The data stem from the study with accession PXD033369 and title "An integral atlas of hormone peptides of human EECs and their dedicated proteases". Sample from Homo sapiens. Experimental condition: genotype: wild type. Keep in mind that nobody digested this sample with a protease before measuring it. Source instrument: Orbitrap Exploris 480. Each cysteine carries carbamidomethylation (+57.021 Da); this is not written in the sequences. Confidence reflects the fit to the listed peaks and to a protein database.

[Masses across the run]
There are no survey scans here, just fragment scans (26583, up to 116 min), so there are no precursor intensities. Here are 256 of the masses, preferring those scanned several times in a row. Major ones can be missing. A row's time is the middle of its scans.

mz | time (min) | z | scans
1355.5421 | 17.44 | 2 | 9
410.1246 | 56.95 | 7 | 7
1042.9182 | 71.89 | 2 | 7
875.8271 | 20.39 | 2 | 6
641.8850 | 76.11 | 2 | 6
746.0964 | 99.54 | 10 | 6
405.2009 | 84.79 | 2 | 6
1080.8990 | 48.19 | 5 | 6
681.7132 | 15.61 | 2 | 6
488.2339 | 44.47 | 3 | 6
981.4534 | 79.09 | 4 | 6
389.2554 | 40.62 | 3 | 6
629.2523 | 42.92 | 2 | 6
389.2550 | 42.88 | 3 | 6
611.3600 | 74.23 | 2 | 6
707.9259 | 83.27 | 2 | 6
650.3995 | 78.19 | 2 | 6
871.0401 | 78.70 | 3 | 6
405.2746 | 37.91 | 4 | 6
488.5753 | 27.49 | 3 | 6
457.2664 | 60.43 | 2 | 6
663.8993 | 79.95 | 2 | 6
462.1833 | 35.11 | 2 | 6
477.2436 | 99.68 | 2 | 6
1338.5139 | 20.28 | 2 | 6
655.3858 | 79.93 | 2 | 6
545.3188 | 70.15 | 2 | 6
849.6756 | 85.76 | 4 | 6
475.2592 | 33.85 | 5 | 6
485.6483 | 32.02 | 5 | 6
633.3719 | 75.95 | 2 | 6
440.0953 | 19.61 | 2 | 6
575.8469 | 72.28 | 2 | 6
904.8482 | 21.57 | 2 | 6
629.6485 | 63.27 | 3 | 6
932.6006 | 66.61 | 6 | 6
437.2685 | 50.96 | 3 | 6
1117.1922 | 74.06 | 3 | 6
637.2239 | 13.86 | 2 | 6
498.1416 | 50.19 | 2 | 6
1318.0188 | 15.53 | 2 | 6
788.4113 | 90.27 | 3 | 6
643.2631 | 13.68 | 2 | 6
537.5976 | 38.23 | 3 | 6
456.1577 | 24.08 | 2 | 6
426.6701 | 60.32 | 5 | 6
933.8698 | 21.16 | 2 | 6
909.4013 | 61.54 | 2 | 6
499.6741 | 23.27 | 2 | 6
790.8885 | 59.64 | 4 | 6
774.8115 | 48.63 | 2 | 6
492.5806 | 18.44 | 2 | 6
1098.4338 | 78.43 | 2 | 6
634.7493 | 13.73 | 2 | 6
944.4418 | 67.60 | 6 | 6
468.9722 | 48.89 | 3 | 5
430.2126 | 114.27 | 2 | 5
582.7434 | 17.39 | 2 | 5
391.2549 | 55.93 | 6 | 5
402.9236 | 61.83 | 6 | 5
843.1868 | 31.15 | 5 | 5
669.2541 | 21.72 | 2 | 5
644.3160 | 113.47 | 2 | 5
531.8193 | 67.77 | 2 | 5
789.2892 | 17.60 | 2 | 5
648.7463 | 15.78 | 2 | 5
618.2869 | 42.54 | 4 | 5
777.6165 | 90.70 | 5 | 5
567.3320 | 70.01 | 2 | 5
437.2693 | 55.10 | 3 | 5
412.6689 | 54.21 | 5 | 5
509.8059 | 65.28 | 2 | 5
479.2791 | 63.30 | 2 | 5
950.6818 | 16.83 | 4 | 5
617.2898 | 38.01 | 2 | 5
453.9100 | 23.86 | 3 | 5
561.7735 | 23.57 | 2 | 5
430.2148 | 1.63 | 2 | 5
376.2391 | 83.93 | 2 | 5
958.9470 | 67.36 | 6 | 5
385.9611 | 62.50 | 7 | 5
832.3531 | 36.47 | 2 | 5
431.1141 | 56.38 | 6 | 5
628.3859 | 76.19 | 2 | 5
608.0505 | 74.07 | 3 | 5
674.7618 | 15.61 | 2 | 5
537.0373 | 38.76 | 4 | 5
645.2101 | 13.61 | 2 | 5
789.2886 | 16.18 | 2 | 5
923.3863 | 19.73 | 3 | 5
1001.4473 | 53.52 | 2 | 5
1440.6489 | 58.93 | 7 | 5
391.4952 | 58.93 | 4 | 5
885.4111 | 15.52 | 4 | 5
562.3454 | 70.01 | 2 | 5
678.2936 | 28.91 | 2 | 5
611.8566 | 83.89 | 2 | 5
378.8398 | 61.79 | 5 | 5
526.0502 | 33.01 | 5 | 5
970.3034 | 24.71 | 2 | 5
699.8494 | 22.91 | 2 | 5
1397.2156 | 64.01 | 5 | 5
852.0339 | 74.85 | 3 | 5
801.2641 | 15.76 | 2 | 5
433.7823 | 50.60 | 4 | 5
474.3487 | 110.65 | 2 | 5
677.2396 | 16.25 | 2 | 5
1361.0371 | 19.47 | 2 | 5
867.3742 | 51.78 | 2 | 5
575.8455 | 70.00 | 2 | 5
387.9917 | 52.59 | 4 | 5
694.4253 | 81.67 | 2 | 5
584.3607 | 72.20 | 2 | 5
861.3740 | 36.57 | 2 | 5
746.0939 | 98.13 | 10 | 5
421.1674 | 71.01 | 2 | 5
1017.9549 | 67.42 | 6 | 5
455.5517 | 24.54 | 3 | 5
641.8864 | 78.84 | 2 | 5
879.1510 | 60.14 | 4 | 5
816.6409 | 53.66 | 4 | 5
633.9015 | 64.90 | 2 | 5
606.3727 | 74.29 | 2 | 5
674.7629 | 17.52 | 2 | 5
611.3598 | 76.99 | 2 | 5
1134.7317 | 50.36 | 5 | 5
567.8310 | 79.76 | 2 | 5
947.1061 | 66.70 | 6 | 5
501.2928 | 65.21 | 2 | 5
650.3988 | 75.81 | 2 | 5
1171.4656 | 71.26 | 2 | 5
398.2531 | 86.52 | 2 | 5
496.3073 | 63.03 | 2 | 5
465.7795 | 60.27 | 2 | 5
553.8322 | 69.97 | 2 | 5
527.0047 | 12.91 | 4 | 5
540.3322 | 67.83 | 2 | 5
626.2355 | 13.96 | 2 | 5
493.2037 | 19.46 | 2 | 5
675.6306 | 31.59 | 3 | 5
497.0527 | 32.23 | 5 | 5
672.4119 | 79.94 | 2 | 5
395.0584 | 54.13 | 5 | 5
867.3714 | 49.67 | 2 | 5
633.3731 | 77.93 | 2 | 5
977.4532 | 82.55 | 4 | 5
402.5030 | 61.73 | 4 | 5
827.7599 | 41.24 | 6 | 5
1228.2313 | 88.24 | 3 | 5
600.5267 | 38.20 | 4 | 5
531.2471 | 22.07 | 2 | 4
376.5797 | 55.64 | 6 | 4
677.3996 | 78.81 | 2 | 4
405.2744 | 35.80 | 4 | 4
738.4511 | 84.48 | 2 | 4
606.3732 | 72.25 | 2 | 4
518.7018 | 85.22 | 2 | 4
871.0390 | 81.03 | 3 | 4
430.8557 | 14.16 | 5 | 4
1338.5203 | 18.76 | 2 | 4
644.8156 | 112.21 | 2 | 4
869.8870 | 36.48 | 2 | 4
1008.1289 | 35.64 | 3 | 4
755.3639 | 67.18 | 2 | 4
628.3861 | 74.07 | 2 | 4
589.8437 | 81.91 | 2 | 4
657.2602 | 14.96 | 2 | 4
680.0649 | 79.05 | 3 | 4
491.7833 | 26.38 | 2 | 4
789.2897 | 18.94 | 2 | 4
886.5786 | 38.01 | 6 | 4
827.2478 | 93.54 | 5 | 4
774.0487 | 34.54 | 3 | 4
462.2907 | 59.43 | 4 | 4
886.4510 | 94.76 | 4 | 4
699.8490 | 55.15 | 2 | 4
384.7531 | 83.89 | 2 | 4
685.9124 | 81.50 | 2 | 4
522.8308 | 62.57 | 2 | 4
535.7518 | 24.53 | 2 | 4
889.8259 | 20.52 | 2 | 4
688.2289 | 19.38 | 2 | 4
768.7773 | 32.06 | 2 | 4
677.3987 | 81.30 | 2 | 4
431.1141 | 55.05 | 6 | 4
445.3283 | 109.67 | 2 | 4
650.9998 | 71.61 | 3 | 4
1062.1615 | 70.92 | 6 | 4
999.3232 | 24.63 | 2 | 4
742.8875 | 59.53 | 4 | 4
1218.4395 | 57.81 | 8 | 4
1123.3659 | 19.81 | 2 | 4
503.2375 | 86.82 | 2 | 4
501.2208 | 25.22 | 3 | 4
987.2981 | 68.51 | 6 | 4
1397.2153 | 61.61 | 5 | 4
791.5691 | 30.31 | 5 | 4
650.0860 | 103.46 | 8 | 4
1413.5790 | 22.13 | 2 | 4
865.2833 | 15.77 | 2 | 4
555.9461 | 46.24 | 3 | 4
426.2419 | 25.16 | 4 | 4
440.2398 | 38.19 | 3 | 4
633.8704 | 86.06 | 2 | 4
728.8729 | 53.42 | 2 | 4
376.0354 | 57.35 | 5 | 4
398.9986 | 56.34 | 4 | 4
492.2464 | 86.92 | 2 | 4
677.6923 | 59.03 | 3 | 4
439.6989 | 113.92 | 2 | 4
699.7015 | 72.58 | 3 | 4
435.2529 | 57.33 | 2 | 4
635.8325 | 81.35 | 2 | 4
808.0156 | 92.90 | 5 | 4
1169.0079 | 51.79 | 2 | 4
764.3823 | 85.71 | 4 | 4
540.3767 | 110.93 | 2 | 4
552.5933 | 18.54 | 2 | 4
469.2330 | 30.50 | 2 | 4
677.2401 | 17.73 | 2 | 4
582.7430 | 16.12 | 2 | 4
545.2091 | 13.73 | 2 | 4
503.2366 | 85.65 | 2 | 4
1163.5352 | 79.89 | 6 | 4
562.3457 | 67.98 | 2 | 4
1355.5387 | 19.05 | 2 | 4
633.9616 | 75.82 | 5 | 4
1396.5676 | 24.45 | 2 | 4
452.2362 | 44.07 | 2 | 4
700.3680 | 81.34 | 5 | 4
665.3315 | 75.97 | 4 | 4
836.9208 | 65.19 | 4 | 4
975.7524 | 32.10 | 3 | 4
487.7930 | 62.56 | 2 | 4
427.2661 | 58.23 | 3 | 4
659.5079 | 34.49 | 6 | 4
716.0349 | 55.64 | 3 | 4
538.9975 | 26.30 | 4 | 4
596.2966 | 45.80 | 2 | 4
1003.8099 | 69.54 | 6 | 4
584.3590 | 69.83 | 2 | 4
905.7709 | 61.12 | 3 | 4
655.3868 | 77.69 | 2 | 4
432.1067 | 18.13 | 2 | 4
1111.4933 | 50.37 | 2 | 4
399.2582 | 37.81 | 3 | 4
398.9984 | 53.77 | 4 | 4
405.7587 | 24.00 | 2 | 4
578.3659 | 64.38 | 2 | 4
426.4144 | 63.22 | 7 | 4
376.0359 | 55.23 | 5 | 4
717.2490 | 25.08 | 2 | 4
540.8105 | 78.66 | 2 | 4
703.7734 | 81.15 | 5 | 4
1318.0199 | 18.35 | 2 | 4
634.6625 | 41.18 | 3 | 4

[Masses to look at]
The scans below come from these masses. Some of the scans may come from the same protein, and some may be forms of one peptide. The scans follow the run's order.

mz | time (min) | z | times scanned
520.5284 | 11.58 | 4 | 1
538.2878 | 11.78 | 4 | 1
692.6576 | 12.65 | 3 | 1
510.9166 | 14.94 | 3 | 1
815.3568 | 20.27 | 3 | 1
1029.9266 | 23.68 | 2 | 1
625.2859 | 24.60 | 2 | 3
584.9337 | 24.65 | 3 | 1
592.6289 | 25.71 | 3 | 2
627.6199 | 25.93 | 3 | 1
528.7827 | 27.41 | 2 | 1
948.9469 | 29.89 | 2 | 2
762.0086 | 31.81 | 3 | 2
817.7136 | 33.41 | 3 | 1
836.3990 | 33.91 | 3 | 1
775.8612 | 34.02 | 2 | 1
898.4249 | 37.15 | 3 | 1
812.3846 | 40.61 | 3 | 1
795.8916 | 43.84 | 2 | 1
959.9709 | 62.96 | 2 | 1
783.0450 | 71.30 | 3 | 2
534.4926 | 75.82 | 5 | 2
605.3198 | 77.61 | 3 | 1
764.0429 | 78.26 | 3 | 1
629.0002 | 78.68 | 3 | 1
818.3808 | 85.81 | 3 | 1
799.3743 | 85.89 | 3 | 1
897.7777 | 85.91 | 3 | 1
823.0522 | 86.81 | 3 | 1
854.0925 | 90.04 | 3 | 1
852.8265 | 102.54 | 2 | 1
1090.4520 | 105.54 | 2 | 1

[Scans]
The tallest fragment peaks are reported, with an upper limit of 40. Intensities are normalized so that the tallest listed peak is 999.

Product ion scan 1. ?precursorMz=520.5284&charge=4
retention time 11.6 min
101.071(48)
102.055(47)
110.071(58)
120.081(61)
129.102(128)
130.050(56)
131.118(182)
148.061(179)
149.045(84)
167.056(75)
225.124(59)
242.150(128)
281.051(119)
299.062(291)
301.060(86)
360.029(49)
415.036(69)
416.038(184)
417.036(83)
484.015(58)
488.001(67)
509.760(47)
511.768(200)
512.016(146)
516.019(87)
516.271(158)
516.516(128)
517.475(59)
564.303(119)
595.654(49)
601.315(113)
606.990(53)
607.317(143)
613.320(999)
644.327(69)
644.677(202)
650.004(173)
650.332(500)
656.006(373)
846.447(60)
Best candidate: LQGAKERAHQQKKHSGFE
Reliability: toss-up
Source protein: Chromogranin-A (CHGA, P10645), if the peptide is right
Peak annotations:
mz,ion
148.06,y1
613.32,y16^3+
656.01,y17^3+
242.15,b2
595.65,b16^3+
644.68,b17^3+
130.05,y1-H2O
846.45,y14-H2O^2+
225.12,b2-NH3
516.27,parent-NH3^4+
101.07,imm. Q
102.06,imm. E
110.07,imm. H
120.08,imm. F

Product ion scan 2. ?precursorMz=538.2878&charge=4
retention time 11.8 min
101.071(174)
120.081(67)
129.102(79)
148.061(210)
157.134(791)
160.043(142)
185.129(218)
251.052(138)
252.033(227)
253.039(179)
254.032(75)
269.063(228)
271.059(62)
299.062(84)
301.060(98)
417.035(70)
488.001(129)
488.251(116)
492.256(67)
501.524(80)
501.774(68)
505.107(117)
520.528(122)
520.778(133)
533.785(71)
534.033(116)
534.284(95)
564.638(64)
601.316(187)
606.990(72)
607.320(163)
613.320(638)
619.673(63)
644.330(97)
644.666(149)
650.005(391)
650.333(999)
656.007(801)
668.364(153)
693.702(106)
Best candidate: ALQGAKERAHQQKKHSGFE
Reliability: toss-up
Source protein: Chromogranin-A (CHGA, P10645), if the peptide is right
Peak annotations:
mz,ion
148.06,y1
613.32,y16^3+
656.01,y17^3+
492.26,y17^4+
693.70,y18^3+
520.53,y18^4+
185.13,b2
668.36,b18^3+
157.13,a2
533.79,parent-H2O^4+
534.03,parent-NH3^4+
101.07,imm. Q
120.08,imm. F
520.78,y18^4+ iso1
534.28,parent-NH3^4+ iso1

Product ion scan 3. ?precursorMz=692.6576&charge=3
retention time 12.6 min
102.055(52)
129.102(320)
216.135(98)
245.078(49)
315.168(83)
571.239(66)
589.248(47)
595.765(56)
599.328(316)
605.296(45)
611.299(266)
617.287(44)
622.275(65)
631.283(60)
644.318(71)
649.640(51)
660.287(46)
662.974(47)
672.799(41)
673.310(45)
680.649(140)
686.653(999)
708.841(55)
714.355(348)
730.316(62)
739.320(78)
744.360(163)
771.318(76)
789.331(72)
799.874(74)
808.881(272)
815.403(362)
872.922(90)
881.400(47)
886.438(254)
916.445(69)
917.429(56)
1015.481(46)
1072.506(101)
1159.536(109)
Best candidate: EDSKEAEKSGEATDGARPQA
Reliability: near certain
Source protein: Chromogranin-A (CHGA, P10645)
Peak annotations:
mz,ion
315.17,y3
599.33,y6
714.36,y7
815.40,y8
886.44,y9
1015.48,y10
1072.51,y11
1159.54,y12
644.32,y13^2+
708.84,y14^2+
744.36,y15^2+
808.88,y16^2+
872.92,y17^2+
916.45,y18^2+
611.30,y18^3+
649.64,y19^3+
245.08,b2
589.25,b5
660.29,b6
789.33,b7
917.43,b8
595.77,b11^2+
631.28,b12^2+
739.32,b14^2+
881.40,b17^2+
799.87,y16-H2O^2+
571.24,b5-H2O
771.32,b7-H2O
622.28,b12-H2O^2+
672.80,b13-H2O^2+
730.32,b14-H2O^2+
102.06,a1
686.65,parent-H2O^3+
216.14,int. SK

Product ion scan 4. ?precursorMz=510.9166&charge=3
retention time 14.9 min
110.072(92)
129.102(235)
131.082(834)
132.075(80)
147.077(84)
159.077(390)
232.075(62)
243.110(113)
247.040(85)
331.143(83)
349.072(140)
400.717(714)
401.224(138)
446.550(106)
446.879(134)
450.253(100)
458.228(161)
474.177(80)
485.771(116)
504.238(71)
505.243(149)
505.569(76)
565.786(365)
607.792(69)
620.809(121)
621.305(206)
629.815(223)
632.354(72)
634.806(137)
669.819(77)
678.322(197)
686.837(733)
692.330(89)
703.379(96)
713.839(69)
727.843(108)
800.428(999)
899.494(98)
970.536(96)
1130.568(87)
Best candidate: SANQCAVPAKDRVD
Reliability: near certain
Source protein: Trefoil factor 3 (TFF3, Q07654)
Peak annotations:
mz,ion
504.24,y4
703.38,y6
800.43,y7
400.72,y7^2+
899.49,y8
450.25,y8^2+
970.54,y9
485.77,y9^2+
1130.57,y10
565.79,y10^2+
629.82,y11^2+
686.84,y12^2+
458.23,y12^3+
159.08,b2
620.81,y11-H2O^2+
621.31,y11-NH3^2+
678.32,y12-NH3^2+
713.84,y13-NH3^2+
131.08,a2
505.24,parent-NH3^3+
232.08,int. CA
243.11,int. NQ
331.14,int. CAV
474.18,int. ANQC

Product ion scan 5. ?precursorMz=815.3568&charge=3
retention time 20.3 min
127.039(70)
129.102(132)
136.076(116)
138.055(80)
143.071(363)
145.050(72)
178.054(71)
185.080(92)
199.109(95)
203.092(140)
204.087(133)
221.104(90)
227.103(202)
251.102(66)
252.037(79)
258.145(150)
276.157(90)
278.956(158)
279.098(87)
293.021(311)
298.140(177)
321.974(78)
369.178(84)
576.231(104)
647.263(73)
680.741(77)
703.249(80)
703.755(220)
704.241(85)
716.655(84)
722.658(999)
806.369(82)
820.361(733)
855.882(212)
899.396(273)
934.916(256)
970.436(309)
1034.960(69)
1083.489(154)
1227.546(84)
Best candidate: YDPEAASAPGSGNPCHEASAAQKE
Reliability: very likely
Source protein: Dermcidin (DCD, P81605), a common contaminant
Peak annotations:
mz,ion
276.16,y2
1227.55,y11
820.36,y16^2+
855.88,y17^2+
899.40,y18^2+
934.92,y19^2+
970.44,y20^2+
1034.96,y21^2+
1083.49,y22^2+
722.66,y22^3+
279.10,b2
576.23,b5
647.26,b6
258.15,y2-H2O
251.10,a2
199.11,int. PE-CO
227.10,int. PE
298.14,int. PEA
369.18,int. PEAA
136.08,imm. Y

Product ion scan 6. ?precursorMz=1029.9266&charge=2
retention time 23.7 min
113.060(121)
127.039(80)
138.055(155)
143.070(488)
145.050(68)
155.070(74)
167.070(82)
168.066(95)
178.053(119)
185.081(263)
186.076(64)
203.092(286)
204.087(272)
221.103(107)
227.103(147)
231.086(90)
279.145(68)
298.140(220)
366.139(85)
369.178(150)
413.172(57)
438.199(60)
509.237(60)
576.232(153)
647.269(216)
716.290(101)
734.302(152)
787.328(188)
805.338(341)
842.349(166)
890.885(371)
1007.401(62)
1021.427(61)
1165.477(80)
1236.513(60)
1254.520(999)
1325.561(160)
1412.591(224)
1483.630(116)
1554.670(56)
Relative to scan 5, this peptide measures about 385.21 Da lighter. Shared peaks include that scan's b5 and b6. Shifted by that mass, divided by the ion's charge: scan 5's y11 to 842.35 (y8 here), y22^2+ to 890.89 (y19^2+ here).
Best candidate: YDPEAASAPGSGNPCHEASAA
Reliability: very likely
Source protein: Dermcidin (DCD, P81605), a common contaminant
Peak annotations:
mz,ion
842.35,y8
1254.52,y13
1325.56,y14
1412.59,y15
1483.63,y16
1554.67,y17
890.89,y19^2+
576.23,b5
647.27,b6
734.30,b7
805.34,b8
1236.51,y13-H2O
716.29,b7-H2O
787.33,b8-H2O
227.10,int. PE
298.14,int. PEA
369.18,int. PEAA

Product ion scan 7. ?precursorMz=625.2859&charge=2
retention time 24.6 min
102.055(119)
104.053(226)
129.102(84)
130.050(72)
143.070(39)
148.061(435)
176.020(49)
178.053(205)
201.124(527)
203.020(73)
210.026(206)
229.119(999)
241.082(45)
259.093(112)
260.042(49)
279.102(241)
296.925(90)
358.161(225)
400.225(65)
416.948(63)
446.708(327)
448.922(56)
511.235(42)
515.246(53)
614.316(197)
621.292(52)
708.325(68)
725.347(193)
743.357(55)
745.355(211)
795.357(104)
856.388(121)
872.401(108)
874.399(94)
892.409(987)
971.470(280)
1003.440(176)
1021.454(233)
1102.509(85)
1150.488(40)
Best candidate: VEEPSSKDVME
Reliability: near certain
Source protein: Chromogranin-A (CHGA, P10645)
Peak annotations:
mz,ion
148.06,y1
279.10,y2
621.29,y5
708.33,y6
795.36,y7
892.41,y8
446.71,y8^2+
1021.45,y9
511.24,y9^2+
1150.49,y10
229.12,b2
358.16,b3
872.40,b8
971.47,b9
1102.51,b10
130.05,y1-H2O
874.40,y8-H2O
1003.44,y9-H2O
201.12,a2
241.08,int. EE-H2O
259.09,int. EE
515.25,int. PSSKD
614.32,int. PSSKDV
102.06,imm. E
104.05,imm. M

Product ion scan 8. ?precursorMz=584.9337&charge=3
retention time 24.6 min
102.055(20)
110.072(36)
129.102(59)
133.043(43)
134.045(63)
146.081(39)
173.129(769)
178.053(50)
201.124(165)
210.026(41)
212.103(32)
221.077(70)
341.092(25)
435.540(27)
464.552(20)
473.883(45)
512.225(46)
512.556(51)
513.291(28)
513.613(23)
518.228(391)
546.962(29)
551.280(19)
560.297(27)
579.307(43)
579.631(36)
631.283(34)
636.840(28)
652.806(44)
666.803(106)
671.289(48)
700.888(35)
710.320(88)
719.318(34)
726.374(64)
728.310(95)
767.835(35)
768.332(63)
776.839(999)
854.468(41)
Best candidate: SLPNMRVQKCSCASD
Reliability: very likely
Source protein: Left-right determination factor 1 (LEFTY1, O75610) (or a close relative)
Peak annotations:
mz,ion
134.05,y1
221.08,y2
671.29,y11^2+
728.31,y12^2+
776.84,y13^2+
518.23,y13^3+
201.12,b2
767.84,y13-H2O^2+
768.33,y13-NH3^2+
173.13,a2
212.10,int. PN
726.37,int. PNMRVQ
133.04,imm. C(cam)

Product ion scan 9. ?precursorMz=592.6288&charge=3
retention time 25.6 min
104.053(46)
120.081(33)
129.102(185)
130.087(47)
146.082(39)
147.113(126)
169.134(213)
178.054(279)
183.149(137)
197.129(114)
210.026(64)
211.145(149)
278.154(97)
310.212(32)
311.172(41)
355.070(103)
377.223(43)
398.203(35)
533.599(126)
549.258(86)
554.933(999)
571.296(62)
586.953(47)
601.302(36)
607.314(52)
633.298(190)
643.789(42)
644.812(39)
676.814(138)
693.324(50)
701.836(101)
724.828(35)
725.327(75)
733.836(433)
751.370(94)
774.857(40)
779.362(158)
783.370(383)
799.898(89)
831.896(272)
Best candidate: LPVNSPM[+15.9949]NKGDTEVMK
Reliability: near certain
Source protein: Chromogranin-A (CHGA, P10645)
Peak annotations:
mz,ion
147.11,y1
278.15,y2
377.22,y3
607.31,y5
779.36,y7
633.30,y11^2+
676.81,y12^2+
733.84,y13^2+
783.37,y14^2+
831.90,y15^2+
554.93,y15^3+
211.15,b2
310.21,b3
129.10,y1-H2O
130.09,y1-NH3
601.30,y11-CH4SO^2+
644.81,y12-CH4SO^2+
701.84,y13-CH4SO^2+
724.83,y13-H2O^2+
725.33,y13-NH3^2+
751.37,y14-CH4SO^2+
774.86,y14-NH3^2+
799.90,y15-CH4SO^2+
183.15,a2
571.30,parent-CH4SO^3+
586.95,parent-NH3^3+
169.13,int. PV-CO
197.13,int. PV
311.17,int. PVN
398.20,int. PVNS
104.05,imm. M

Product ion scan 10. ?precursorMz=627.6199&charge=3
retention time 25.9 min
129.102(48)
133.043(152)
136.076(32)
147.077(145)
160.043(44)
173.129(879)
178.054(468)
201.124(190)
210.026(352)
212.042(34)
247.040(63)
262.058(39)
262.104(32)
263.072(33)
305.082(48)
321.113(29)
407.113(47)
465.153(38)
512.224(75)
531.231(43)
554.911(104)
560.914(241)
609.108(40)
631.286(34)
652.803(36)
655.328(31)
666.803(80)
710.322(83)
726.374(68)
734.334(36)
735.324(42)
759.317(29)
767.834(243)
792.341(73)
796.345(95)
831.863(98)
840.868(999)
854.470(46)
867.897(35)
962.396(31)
Against scan 8, the neutral mass is about 128.06 Da heavier. Shared peaks include that scan's b2. Moved by the same mass, divided by the ion's charge: that scan's y1 to 262.10 (y3 here), y11^2+ to 735.32 (y13^2+ here), y12^2+ to 792.34 (y14^2+ here), y13^2+ to 840.87 (y15^2+ here), y13^3+ to 560.91 (y15^3+ here).
Best candidate: SLPNMRVQKCSCASDGA
Reliability: very likely
Source protein: Left-right determination factor 1 (LEFTY1, O75610) (or a close relative)
Peak annotations:
mz,ion
147.08,y2
262.10,y3
735.32,y13^2+
792.34,y14^2+
840.87,y15^2+
560.91,y15^3+
201.12,b2
867.90,b15^2+
831.86,y15-H2O^2+
173.13,a2
726.37,int. PNMRVQ
133.04,imm. C(cam)

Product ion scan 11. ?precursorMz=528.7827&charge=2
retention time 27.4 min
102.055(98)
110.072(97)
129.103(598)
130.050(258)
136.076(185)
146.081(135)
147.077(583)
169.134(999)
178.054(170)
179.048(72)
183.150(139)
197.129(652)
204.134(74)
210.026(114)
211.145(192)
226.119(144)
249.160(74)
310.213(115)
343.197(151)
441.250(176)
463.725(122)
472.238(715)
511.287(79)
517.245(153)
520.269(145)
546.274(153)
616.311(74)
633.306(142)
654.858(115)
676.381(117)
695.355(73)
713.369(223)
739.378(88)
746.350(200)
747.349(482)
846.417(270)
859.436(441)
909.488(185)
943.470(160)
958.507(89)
Against scan 9, this peptide measures about 719.31 Da lighter. Shared peaks include that scan's b2 and b3. Shifted by that mass, divided by the ion's charge: scan 9's y15^2+ to 472.24 (y9^2+ here).
Best candidate: LPVNSPMNKG
Reliability: near certain
Source protein: Chromogranin-A (CHGA, P10645)
Peak annotations:
mz,ion
204.13,y2
546.27,y5
633.31,y6
747.35,y7
846.42,y8
943.47,y9
472.24,y9^2+
211.15,b2
310.21,b3
511.29,b5
739.38,b7
463.73,y9-NH3^2+
183.15,a2
520.27,parent-NH3^2+

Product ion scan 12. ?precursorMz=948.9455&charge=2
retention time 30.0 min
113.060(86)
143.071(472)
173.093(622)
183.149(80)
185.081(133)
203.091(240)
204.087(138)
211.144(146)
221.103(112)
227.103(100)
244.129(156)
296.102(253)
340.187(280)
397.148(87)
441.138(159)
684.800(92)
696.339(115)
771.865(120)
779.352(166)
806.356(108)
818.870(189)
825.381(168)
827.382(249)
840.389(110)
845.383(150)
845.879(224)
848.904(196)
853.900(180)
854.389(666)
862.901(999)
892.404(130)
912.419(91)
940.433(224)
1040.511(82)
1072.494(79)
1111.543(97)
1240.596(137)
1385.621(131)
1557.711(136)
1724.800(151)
Best candidate: LPEPMQESKAEGNNQAPG
Reliability: near certain
Source protein: Chromogranin-A (CHGA, P10645)
Peak annotations:
mz,ion
173.09,y2
244.13,y3
1072.49,y11
1557.71,y15
779.35,y15^2+
892.40,y17^2+
211.14,b2
340.19,b3
696.34,b6
825.38,b7
912.42,b8
1040.51,b9
1111.54,b10
1240.60,b11
827.38,b15^2+
1724.80,b16
862.90,b16^2+
818.87,b15-NH3^2+
853.90,b16-H2O^2+
854.39,b16-NH3^2+
183.15,a2
940.43,parent-NH3^2+
227.10,int. PE

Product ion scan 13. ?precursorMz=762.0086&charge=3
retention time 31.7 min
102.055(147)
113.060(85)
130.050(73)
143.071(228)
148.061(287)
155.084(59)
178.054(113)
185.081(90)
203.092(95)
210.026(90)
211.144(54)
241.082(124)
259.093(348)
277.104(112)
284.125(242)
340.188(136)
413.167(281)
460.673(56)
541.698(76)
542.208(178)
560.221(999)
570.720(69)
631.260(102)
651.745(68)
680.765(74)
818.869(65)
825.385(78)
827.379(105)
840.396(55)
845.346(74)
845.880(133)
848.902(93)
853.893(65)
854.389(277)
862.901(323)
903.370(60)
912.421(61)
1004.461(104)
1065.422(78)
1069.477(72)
Against scan 12, this peptide measures about 387.13 Da heavier. The peaks in common include that scan's b2, b3, b7, b8, b15^2+ and b16^2+. Moved by the same mass: scan 12's y2 to 560.22 (y5 here), y3 to 631.26 (y6 here).
Best candidate: LPEPMQESKAEGNNQAPGEEE
Reliability: very likely
Source protein: Chromogranin-A (CHGA, P10645)
Peak annotations:
mz,ion
148.06,y1
277.10,y2
560.22,y5
631.26,y6
211.14,b2
340.19,b3
825.39,b7
912.42,b8
827.38,b15^2+
862.90,b16^2+
1004.46,b19^2+
130.05,y1-H2O
259.09,y2-H2O
542.21,y5-H2O
818.87,b15-NH3^2+
853.89,b16-H2O^2+
854.39,b16-NH3^2+
155.08,int. PG
284.13,int. PGE
413.17,int. PGEE
102.06,imm. E

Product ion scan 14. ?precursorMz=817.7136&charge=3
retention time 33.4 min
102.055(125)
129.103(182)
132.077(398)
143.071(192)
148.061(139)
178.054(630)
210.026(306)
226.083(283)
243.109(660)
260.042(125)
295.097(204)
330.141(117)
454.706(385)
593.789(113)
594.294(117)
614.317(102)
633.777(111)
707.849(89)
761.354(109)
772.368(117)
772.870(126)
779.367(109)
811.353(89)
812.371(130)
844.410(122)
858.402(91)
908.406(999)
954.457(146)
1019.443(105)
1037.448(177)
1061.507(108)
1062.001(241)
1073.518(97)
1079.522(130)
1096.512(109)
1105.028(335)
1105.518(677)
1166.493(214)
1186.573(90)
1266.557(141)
Best candidate: NQSSQAELKEAVEEPSSKDVM[+15.9949]E
Reliability: very likely
Source protein: Chromogranin-A (CHGA, P10645)
Peak annotations:
mz,ion
148.06,y1
295.10,y2
811.35,y7
908.41,y8
454.71,y8^2+
1037.45,y9
1166.49,y10
1061.51,y19^2+
243.11,b2
330.14,b3
858.40,b8
1186.57,b11
593.79,b11^2+
707.85,b13^2+
772.37,b14^2+
844.41,y8-CH4SO
1019.44,y9-H2O
1096.51,y20-NH3^2+
226.08,b2-NH3
614.32,int. PSSKDV
102.06,imm. E
594.29,b11^2+ iso1
772.87,b14^2+ iso1
1062.00,y19^2+ iso1

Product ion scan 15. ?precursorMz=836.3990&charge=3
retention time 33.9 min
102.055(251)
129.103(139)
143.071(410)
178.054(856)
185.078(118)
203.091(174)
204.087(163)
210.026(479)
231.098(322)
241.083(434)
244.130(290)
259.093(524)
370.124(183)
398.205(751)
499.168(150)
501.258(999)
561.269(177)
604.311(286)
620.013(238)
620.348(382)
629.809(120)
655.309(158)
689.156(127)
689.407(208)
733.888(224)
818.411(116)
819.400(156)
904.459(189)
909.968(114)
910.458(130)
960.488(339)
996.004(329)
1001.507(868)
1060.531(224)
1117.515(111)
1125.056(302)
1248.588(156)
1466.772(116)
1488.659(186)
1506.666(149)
Best candidate: EEEEATNTHPPASLPSQKYPGPQ
Reliability: near certain
Source protein: Chromogranin-A (CHGA, P10645)
Peak annotations:
mz,ion
244.13,y2
398.21,y4
561.27,y5
904.46,y8
1001.51,y9
501.26,y9^2+
1466.77,y14
733.89,y14^2+
909.97,y17^2+
960.49,y18^2+
996.00,y19^2+
1060.53,y20^2+
1125.06,y21^2+
259.09,b2
1506.67,b14
241.08,b2-H2O
370.12,b3-H2O
499.17,b4-H2O
1488.66,b14-H2O
102.06,a1
231.10,a2
604.31,int. PSQKY

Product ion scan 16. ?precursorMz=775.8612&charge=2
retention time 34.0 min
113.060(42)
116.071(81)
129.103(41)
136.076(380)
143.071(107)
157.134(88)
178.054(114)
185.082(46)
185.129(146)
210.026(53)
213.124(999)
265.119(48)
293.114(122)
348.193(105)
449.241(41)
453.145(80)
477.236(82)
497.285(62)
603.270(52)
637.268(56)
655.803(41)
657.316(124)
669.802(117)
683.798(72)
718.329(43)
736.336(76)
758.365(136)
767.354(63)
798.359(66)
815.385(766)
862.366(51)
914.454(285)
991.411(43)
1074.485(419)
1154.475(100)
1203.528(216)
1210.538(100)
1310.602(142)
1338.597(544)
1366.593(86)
Best candidate: LAYECVGTCRQPP
Reliability: near certain
Source protein: Left-right determination factor 1 (LEFTY1, O75610)
Peak annotations:
mz,ion
116.07,y1
213.12,y2
497.29,y4
657.32,y5
758.37,y6
815.39,y7
914.45,y8
1074.49,y9
1203.53,y10
1366.59,y11
683.80,y11^2+
185.13,b2
348.19,b3
477.24,b4
637.27,b5
736.34,b6
1210.54,b10
1338.60,b11
669.80,b11^2+
718.33,b12^2+
798.36,y7-NH3
157.13,a2
449.24,a4
1310.60,a11
767.35,parent-NH3^2+
265.12,int. YE-CO
293.11,int. YE
453.15,int. YEC
136.08,imm. Y

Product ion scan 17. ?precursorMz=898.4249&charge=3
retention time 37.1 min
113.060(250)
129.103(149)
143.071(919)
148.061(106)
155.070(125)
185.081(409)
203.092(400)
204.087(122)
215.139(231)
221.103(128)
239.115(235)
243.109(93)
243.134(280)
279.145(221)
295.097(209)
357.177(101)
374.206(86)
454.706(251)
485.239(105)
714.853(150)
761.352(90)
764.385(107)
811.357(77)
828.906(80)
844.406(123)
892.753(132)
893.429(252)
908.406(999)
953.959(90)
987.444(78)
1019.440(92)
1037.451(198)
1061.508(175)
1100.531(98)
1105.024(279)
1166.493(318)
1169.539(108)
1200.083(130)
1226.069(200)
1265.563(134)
Relative to scan 14, the neutral mass is about 242.13 Da heavier. The peaks in common include scan 14's y1, y2, y7, y8, y8^2+, y9, y10 and y19^2+. Shifted by that mass, divided by the ion's charge: that scan's b2 to 485.24 (b4 here), b8 to 1100.53 (b10 here), b11^2+ to 714.85 (b13^2+ here), b13^2+ to 828.91 (b15^2+ here), b14^2+ to 893.43 (b16^2+ here).
Best candidate: LENQSSQAELKEAVEEPSSKDVM[+15.9949]E
Reliability: near certain
Source protein: Chromogranin-A (CHGA, P10645)
Peak annotations:
mz,ion
148.06,y1
295.10,y2
811.36,y7
908.41,y8
454.71,y8^2+
1037.45,y9
1166.49,y10
1265.56,y11
953.96,y17^2+
1061.51,y19^2+
1105.02,y20^2+
1226.07,y22^2+
243.13,b2
357.18,b3
485.24,b4
987.44,b9
1100.53,b10
714.85,b13^2+
764.39,b14^2+
828.91,b15^2+
893.43,b16^2+
1200.08,b22^2+
844.41,y8-CH4SO
1019.44,y9-H2O
215.14,a2
892.75,parent-NH3^3+
243.11,int. NQ

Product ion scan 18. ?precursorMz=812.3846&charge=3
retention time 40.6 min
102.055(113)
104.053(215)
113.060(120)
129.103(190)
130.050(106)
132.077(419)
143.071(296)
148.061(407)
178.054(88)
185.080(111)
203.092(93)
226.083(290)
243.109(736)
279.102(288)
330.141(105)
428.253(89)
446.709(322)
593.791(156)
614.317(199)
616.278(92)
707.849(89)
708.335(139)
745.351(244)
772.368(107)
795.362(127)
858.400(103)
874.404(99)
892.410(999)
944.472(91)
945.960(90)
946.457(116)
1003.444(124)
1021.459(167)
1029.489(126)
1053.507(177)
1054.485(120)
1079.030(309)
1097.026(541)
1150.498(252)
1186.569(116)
Relative to scan 14, this peptide measures about 15.99 Da lighter. Shared peaks include scan 14's b2, b3, b8, b11, b11^2+, b13^2+, b14^2+ and y1. Moved by the same mass, divided by the ion's charge: scan 14's y2 to 279.10, y7 to 795.36, y8 to 892.41, y8^2+ to 446.71, y9 to 1021.46.
Best candidate: NQSSQAELKEAVEEPSSKDVME
Reliability: near certain
Source protein: Chromogranin-A (CHGA, P10645)
Peak annotations:
mz,ion
148.06,y1
279.10,y2
708.34,y6
795.36,y7
892.41,y8
446.71,y8^2+
1021.46,y9
1150.50,y10
945.96,y17^2+
1053.51,y19^2+
1097.03,y20^2+
243.11,b2
330.14,b3
616.28,b6
858.40,b8
1186.57,b11
593.79,b11^2+
707.85,b13^2+
772.37,b14^2+
1029.49,b19^2+
1079.03,b20^2+
130.05,y1-H2O
874.40,y8-H2O
1003.44,y9-H2O
226.08,b2-NH3
428.25,int. KEAV
614.32,int. PSSKDV
102.06,imm. E
104.05,imm. M
946.46,y17^2+ iso1

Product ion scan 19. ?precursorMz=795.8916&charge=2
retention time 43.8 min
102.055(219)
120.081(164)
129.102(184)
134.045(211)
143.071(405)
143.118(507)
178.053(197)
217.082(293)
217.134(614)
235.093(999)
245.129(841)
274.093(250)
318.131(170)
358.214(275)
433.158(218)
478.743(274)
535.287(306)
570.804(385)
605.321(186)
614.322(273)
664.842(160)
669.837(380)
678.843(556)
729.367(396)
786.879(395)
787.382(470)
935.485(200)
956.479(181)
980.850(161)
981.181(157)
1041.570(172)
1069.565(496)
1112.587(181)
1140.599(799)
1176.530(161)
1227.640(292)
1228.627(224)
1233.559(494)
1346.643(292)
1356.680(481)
Best candidate: PFLGPRQCIASETD
Reliability: very likely
Source protein: Left-right determination factor 1 (LEFTY1, O75610)
Peak annotations:
mz,ion
134.05,y1
235.09,y2
1176.53,y10
1233.56,y11
1346.64,y12
245.13,b2
358.21,b3
956.48,b8
478.74,b8^2+
1069.57,b9
535.29,b9^2+
1140.60,b10
570.80,b10^2+
1227.64,b11
614.32,b11^2+
1356.68,b12
678.84,b12^2+
729.37,b13^2+
217.08,y2-H2O
433.16,y4-H2O
605.32,b11-H2O^2+
669.84,b12-H2O^2+
217.13,a2
1041.57,a9
786.88,parent-H2O^2+
318.13,int. SET
102.06,imm. E
120.08,imm. F
787.38,parent-H2O^2+ iso1

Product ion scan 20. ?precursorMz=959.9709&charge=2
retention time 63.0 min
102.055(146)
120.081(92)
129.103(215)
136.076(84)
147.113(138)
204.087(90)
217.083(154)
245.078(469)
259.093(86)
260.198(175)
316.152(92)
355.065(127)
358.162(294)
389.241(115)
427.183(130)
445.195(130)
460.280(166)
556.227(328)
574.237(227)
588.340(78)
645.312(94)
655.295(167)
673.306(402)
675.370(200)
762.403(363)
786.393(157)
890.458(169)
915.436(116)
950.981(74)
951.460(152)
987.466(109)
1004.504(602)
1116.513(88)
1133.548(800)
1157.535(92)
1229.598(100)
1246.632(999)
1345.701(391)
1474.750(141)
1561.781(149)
Best candidate: DELSEVLENQSSQAELK
Reliability: near certain
Source protein: Chromogranin-A (CHGA, P10645)
Peak annotations:
mz,ion
147.11,y1
260.20,y2
389.24,y3
460.28,y4
588.34,y5
675.37,y6
762.40,y7
890.46,y8
1004.50,y9
1133.55,y10
1246.63,y11
1345.70,y12
1474.75,y13
1561.78,y14
245.08,b2
358.16,b3
445.20,b4
574.24,b5
673.31,b6
786.39,b7
915.44,b8
1157.54,b10
129.10,y1-H2O
1116.51,y10-NH3
1229.60,y11-NH3
427.18,b4-H2O
556.23,b5-H2O
655.30,b6-H2O
217.08,a2
645.31,a6
951.46,parent-NH3^2+
316.15,int. SEV
102.06,imm. E

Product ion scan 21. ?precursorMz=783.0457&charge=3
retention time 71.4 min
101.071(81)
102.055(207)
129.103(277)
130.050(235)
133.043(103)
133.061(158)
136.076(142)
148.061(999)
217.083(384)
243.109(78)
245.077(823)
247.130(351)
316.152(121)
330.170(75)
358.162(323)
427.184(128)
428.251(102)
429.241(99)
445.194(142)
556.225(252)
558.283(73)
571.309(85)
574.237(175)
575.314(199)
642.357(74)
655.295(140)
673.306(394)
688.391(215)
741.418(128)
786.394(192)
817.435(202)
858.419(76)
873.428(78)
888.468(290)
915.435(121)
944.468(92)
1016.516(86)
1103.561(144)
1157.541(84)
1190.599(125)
Compared with scan 20, the neutral mass is about 428.19 Da heavier. The peaks in common include that scan's b2, b3, b4, b5, b6, b7, b8 and b10. Shifted by that mass: scan 20's y2 to 688.39 (y6 here), y3 to 817.44 (y7 here), y4 to 888.47 (y8 here), y6 to 1103.56 (y10 here), y7 to 1190.60 (y11 here).
Best candidate: DELSEVLENQSSQAELKEAVE
Reliability: near certain
Source protein: Chromogranin-A (CHGA, P10645)
Peak annotations:
mz,ion
148.06,y1
247.13,y2
688.39,y6
817.44,y7
888.47,y8
1103.56,y10
1190.60,y11
245.08,b2
358.16,b3
445.19,b4
574.24,b5
673.31,b6
786.39,b7
915.44,b8
1157.54,b10
130.05,y1-H2O
558.28,y5-NH3
427.18,b4-H2O
556.23,b5-H2O
655.30,b6-H2O
217.08,a2
330.17,a3
243.11,int. NQ
316.15,int. SEV
428.25,int. KEAV
101.07,imm. Q
102.06,imm. E

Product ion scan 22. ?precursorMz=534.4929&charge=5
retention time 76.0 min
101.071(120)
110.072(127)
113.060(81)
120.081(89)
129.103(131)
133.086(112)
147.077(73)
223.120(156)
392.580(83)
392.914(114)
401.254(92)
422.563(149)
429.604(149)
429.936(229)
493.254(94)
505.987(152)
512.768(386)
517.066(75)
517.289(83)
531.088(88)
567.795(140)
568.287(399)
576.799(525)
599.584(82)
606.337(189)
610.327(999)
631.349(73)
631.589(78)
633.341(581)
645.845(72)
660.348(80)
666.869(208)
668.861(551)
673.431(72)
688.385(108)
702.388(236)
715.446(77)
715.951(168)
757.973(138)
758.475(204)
Best candidate: HQNLLKELQDLALQGAKERAHQQ
Reliability: very likely
Source protein: Chromogranin-A (CHGA, P10645)
Peak annotations:
mz,ion
147.08,y1
512.77,y9^2+
576.80,y10^2+
633.34,y11^2+
422.56,y11^3+
668.86,y12^2+
493.25,b4
606.34,b5
610.33,b10^2+
666.87,b11^2+
702.39,b12^2+
567.80,y10-H2O^2+
568.29,y10-NH3^2+
660.35,y12-NH3^2+
531.09,parent-NH3^5+
101.07,imm. Q
110.07,imm. H

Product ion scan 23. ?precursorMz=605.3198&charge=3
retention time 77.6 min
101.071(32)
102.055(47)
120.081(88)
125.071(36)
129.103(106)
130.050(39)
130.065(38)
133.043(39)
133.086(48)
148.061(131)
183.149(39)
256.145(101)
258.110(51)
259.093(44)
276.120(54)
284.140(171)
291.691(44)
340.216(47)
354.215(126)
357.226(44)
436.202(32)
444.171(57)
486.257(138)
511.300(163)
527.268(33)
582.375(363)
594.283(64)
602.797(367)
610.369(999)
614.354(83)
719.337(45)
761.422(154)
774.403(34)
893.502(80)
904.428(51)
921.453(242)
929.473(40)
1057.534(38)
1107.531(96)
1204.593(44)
Best candidate: SRIPGVPWCFKPLQE
Reliability: near certain
Source protein: Trefoil factor 3 (TFF3, Q07654)
Peak annotations:
mz,ion
148.06,y1
276.12,y2
486.26,y4
614.35,y5
761.42,y6
921.45,y7
1107.53,y8
1204.59,y9
602.80,y9^2+
357.23,b3
511.30,b5
610.37,b6
354.22,b7^2+
893.50,b8
527.27,b9^2+
130.05,y1-H2O
258.11,y2-H2O
259.09,y2-NH3
904.43,y7-NH3
594.28,y9-NH3^2+
582.38,a6
256.15,int. PW-CO
284.14,int. PW
436.20,int. CFK
444.17,int. PWC
719.34,int. PWCFK
101.07,imm. Q
102.06,imm. E
120.08,imm. F
133.04,imm. C(cam)

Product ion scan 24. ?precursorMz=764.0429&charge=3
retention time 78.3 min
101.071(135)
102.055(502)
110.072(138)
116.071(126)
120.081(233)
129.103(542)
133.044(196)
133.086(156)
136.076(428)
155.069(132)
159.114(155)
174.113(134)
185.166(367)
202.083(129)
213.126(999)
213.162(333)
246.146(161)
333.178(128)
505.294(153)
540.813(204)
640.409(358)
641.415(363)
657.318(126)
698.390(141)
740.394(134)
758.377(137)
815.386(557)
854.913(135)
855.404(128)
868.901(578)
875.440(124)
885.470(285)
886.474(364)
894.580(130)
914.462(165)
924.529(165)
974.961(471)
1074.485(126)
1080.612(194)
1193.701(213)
Compared with scan 16, this peptide measures about 739.40 Da heavier. Shared peaks include that scan's y1, y2, y5, y7, y8 and y9. Moved by the same mass: that scan's b2 to 924.53 (b9 here).
Best candidate: VLEPPGFLAYECVGTCRQPP
Reliability: near certain
Source protein: Left-right determination factor 1 (LEFTY1, O75610)
Peak annotations:
mz,ion
116.07,y1
213.13,y2
657.32,y5
815.39,y7
914.46,y8
1074.49,y9
974.96,y17^2+
213.16,b2
740.39,b7
924.53,b9
868.90,y15-H2O^2+
185.17,a2
758.38,parent-NH3^3+
101.07,imm. Q
102.06,imm. E
120.08,imm. F
133.04,imm. C(cam)
136.08,imm. Y

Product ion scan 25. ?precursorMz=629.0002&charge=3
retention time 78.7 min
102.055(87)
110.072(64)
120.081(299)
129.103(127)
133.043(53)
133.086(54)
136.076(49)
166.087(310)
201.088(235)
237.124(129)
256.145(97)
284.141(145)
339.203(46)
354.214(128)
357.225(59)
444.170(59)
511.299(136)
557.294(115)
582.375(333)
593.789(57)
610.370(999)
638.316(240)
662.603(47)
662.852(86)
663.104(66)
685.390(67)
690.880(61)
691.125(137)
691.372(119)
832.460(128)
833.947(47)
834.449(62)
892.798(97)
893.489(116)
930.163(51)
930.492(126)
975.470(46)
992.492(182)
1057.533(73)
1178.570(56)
Against scan 23, this peptide measures about 71.04 Da heavier. Recurring here: scan 23's b3, b5, b6 and b7^2+. Shifted by that mass: that scan's y4 to 557.29 (y5 here), y5 to 685.39 (y6 here), y6 to 832.46 (y7 here), y7 to 992.49 (y8 here), y8 to 1178.57 (y9 here).
Best candidate: SRIPGVPWCFKPLQEA
Reliability: near certain
Source protein: Trefoil factor 3 (TFF3, Q07654)
Peak annotations:
mz,ion
557.29,y5
685.39,y6
832.46,y7
992.49,y8
1178.57,y9
638.32,y10^2+
357.23,b3
511.30,b5
610.37,b6
354.21,b7^2+
833.95,b14^2+
201.09,y2-H2O
975.47,y8-NH3
582.38,a6
256.15,int. PW-CO
284.14,int. PW
339.20,int. PLQ
444.17,int. PWC
102.06,imm. E
120.08,imm. F
133.04,imm. C(cam)
834.45,b14^2+ iso1

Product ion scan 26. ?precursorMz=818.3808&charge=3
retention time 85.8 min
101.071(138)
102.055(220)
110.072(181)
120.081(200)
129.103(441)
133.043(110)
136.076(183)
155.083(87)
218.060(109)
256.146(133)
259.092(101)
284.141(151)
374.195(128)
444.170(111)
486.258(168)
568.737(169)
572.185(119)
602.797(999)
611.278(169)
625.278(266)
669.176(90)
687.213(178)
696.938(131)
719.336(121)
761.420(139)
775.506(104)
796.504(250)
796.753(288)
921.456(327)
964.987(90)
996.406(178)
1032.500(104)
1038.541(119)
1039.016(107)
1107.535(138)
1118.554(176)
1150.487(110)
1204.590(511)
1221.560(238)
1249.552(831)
Against scan 23, this peptide measures about 639.18 Da heavier. Shared peaks include scan 23's y4, y6, y7, y8, y9 and y9^2+. Moved by the same mass: that scan's b3 to 996.41 (b8 here), b5 to 1150.49 (b10 here), b6 to 1249.55 (b11 here).
Best candidate: GCCFDSRIPGVPWCFKPLQE
Reliability: near certain
Source protein: Trefoil factor 3 (TFF3, Q07654)
Peak annotations:
mz,ion
486.26,y4
761.42,y6
921.46,y7
1107.54,y8
1204.59,y9
602.80,y9^2+
964.99,y16^2+
1118.55,y18^2+
218.06,b2
996.41,b8
1150.49,b10
1249.55,b11
625.28,b11^2+
259.09,y2-NH3
1221.56,a11
155.08,int. PG
256.15,int. PW-CO
284.14,int. PW
444.17,int. PWC
719.34,int. PWCFK
101.07,imm. Q
102.06,imm. E
120.08,imm. F
133.04,imm. C(cam)

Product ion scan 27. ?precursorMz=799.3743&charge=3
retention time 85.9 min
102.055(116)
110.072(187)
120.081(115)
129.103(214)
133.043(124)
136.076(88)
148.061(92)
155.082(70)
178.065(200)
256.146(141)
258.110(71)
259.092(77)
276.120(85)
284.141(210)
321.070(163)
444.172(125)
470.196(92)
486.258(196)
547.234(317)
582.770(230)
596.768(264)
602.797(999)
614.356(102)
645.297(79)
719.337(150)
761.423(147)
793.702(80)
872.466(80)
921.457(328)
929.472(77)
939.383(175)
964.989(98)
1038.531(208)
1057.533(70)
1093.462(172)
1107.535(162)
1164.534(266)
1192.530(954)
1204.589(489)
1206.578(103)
Relative to scan 26, the neutral mass is about 57.02 Da lighter. Recurring here: that scan's y4, y6, y7, y8, y9, y9^2+ and y16^2+. Shifted by that mass, divided by the ion's charge: that scan's b8 to 939.38 (b7 here), b10 to 1093.46 (b9 here), b11 to 1192.53 (b10 here), b11^2+ to 596.77 (b10^2+ here).
Best candidate: CCFDSRIPGVPWCFKPLQE
Reliability: near certain
Source protein: Trefoil factor 3 (TFF3, Q07654)
Peak annotations:
mz,ion
148.06,y1
276.12,y2
486.26,y4
614.36,y5
761.42,y6
921.46,y7
1107.54,y8
1204.59,y9
602.80,y9^2+
964.99,y16^2+
1038.53,y17^2+
321.07,b2
939.38,b7
470.20,b7^2+
1093.46,b9
547.23,b9^2+
1192.53,b10
596.77,b10^2+
645.30,b11^2+
258.11,y2-H2O
259.09,y2-NH3
133.04,a1
1164.53,a10
793.70,parent-NH3^3+
155.08,int. PG
256.15,int. PW-CO
284.14,int. PW
444.17,int. PWC
719.34,int. PWCFK
102.06,imm. E
120.08,imm. F

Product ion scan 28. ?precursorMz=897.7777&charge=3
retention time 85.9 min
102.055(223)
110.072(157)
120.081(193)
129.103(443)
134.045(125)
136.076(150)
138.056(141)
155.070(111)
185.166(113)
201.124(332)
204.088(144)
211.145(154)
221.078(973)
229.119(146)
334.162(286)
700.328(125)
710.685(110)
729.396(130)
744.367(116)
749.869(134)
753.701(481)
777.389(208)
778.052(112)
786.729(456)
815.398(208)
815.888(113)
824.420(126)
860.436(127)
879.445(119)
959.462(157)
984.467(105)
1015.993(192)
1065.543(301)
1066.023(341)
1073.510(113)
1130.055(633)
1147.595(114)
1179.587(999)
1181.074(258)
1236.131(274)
Best candidate: LPVNSPM[+15.9949]NKGDTEVMKCIVEVISD
Reliability: very likely
Competing matches: LPVNSPMNKGDTEVM[+15.9949]KCIVEVISD (long shot)
Source protein: Chromogranin-A (CHGA, P10645)
Peak annotations, assuming the first:
mz,ion
134.05,y1
221.08,y2
334.16,y3
211.15,b2
700.33,b13^2+
749.87,b14^2+
815.40,b15^2+
879.45,b16^2+
959.46,b17^2+
1015.99,b18^2+
1065.54,b19^2+
1130.06,b20^2+
1179.59,b21^2+
1236.13,b22^2+
201.12,int. IS
229.12,int. EV
102.06,imm. E

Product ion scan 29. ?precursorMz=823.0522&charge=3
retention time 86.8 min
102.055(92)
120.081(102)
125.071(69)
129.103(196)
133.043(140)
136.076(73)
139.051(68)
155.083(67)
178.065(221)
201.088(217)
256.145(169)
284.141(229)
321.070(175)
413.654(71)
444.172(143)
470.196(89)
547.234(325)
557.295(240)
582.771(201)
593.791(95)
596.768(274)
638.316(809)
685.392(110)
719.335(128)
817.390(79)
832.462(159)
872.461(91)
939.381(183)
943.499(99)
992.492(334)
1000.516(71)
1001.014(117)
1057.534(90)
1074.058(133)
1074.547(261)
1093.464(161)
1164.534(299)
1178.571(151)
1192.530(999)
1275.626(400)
Against scan 27, the neutral mass is about 71.03 Da heavier. Shared peaks include scan 27's b2, b7, b7^2+, b9, b9^2+, b10 and b10^2+. Moved by the same mass: that scan's y4 to 557.30 (y5 here), y5 to 685.39 (y6 here), y6 to 832.46 (y7 here), y7 to 992.49 (y8 here), y8 to 1178.57 (y9 here).
Best candidate: CCFDSRIPGVPWCFKPLQEA
Reliability: near certain
Source protein: Trefoil factor 3 (TFF3, Q07654)
Peak annotations:
mz,ion
557.30,y5
685.39,y6
832.46,y7
992.49,y8
1178.57,y9
1275.63,y10
638.32,y10^2+
1000.52,y17^2+
321.07,b2
413.65,b6^2+
939.38,b7
470.20,b7^2+
1093.46,b9
547.23,b9^2+
1192.53,b10
596.77,b10^2+
201.09,y2-H2O
133.04,a1
1164.53,a10
155.08,int. PG
256.15,int. PW-CO
284.14,int. PW
444.17,int. PWC
719.34,int. PWCFK
102.06,imm. E
120.08,imm. F
1001.01,y17^2+ iso1

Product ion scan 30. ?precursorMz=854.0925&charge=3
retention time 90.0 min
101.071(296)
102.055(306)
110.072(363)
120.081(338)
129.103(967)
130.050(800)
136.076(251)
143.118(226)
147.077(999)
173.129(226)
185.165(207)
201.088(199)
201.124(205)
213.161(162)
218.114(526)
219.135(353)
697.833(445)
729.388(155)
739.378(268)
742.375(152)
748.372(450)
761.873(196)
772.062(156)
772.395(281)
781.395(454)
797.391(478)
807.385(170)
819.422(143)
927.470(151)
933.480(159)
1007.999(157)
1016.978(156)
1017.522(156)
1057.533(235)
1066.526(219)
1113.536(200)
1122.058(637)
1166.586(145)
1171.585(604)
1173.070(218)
Best candidate: LPVNSPMNKGDTEVMKCIVEVIS
Reliability: very likely
Source protein: Chromogranin-A (CHGA, P10645)
Peak annotations:
mz,ion
219.14,y2
819.42,y7
761.87,y13^2+
739.38,b7
807.39,b15^2+
1008.00,b18^2+
1057.53,b19^2+
1122.06,b20^2+
1171.59,b21^2+
201.12,y2-H2O
781.40,y14-H2O^2+
1016.98,y18-NH3^2+
1166.59,y21-H2O^2+
1113.54,b20-NH3^2+
102.06,imm. E

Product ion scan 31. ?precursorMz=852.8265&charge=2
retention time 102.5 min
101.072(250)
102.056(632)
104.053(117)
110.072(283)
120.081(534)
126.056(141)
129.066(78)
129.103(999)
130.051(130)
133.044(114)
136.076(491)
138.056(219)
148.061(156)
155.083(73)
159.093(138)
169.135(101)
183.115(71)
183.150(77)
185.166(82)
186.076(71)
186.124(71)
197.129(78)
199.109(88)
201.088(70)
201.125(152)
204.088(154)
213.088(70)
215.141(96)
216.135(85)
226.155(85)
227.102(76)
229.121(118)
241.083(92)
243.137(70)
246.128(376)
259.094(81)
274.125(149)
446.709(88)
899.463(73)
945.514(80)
Best candidate: unidentified

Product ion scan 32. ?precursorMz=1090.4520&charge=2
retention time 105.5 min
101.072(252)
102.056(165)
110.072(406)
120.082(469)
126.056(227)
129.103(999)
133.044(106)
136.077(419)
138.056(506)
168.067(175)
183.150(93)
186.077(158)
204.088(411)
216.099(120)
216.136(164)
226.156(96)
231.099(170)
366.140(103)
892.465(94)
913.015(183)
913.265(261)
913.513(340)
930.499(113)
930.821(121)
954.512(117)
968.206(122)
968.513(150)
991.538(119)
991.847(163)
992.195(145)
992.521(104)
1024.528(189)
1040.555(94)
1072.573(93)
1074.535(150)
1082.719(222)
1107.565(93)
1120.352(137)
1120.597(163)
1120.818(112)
Best candidate: no reliable match

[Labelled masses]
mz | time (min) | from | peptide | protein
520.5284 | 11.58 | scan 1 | LQGAKERAHQQKKHSGFE (uncertain) | CHGA, if the peptide is right
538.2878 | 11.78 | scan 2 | ALQGAKERAHQQKKHSGFE (uncertain) | CHGA, if the peptide is right
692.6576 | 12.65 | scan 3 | EDSKEAEKSGEATDGARPQA | CHGA
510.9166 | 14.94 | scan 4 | SANQCAVPAKDRVD | TFF3
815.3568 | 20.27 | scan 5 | YDPEAASAPGSGNPCHEASAAQKE | DCD, a contaminant
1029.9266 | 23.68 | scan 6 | YDPEAASAPGSGNPCHEASAA | DCD, a contaminant
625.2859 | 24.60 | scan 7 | VEEPSSKDVME | CHGA
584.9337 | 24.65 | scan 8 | SLPNMRVQKCSCASD | LEFTY1 (or a close relative)
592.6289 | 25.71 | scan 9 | LPVNSPM[+15.9949]NKGDTEVMK | CHGA
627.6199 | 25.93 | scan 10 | SLPNMRVQKCSCASDGA | LEFTY1 (or a close relative)
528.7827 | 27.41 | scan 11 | LPVNSPMNKG | CHGA
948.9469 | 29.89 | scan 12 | LPEPMQESKAEGNNQAPG | CHGA
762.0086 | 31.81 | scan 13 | LPEPMQESKAEGNNQAPGEEE | CHGA
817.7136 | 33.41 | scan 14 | NQSSQAELKEAVEEPSSKDVM[+15.9949]E | CHGA
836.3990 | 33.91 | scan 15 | EEEEATNTHPPASLPSQKYPGPQ | CHGA
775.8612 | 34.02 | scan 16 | LAYECVGTCRQPP | LEFTY1
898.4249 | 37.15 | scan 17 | LENQSSQAELKEAVEEPSSKDVM[+15.9949]E | CHGA
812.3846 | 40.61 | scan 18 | NQSSQAELKEAVEEPSSKDVME | CHGA
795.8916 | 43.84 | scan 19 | PFLGPRQCIASETD | LEFTY1
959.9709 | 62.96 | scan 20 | DELSEVLENQSSQAELK | CHGA
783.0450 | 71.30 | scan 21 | DELSEVLENQSSQAELKEAVE | CHGA
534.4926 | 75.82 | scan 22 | HQNLLKELQDLALQGAKERAHQQ | CHGA
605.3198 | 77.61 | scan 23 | SRIPGVPWCFKPLQE | TFF3
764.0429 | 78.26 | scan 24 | VLEPPGFLAYECVGTCRQPP | LEFTY1
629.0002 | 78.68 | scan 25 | SRIPGVPWCFKPLQEA | TFF3
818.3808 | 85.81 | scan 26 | GCCFDSRIPGVPWCFKPLQE | TFF3
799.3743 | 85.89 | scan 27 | CCFDSRIPGVPWCFKPLQE | TFF3
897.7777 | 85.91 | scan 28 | LPVNSPM[+15.9949]NKGDTEVMKCIVEVISD (site uncertain) | CHGA
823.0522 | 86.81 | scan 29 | CCFDSRIPGVPWCFKPLQEA | TFF3
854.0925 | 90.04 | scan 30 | LPVNSPMNKGDTEVMKCIVEVIS | CHGA
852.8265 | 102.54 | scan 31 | unknown | -
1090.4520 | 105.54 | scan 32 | unknown | -

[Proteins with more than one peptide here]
- Scans 3, 7, 9, 11, 12, 13, 14, 15, 17, 18, 20, 21, 22, 28 and 30: 14 peptides of Chromogranin-A (CHGA, P10645). These scans cover residues 19-42, 72-94, 102-131, 134-174 and 176-198 of its 457 residues. Scans 1 and 2 may belong here too.
- Scans 4, 23, 25, 26, 27 and 29: 6 peptides of Trefoil factor 3 (TFF3, Q07654). These scans cover residues 28-41 and 56-76 of its 80 residues.
- Scans 5 and 6: 2 peptides of Dermcidin (DCD, P81605), a common contaminant. These scans cover residues 20-43 of its 110 residues.
- Scans 8, 10, 16, 19 and 24: 5 peptides of Left-right determination factor 1 (LEFTY1, O75610). These scans cover residues 282-301, 309-322 and 342-358 of its 366 residues. 2 of the peptides could also come from a close relative.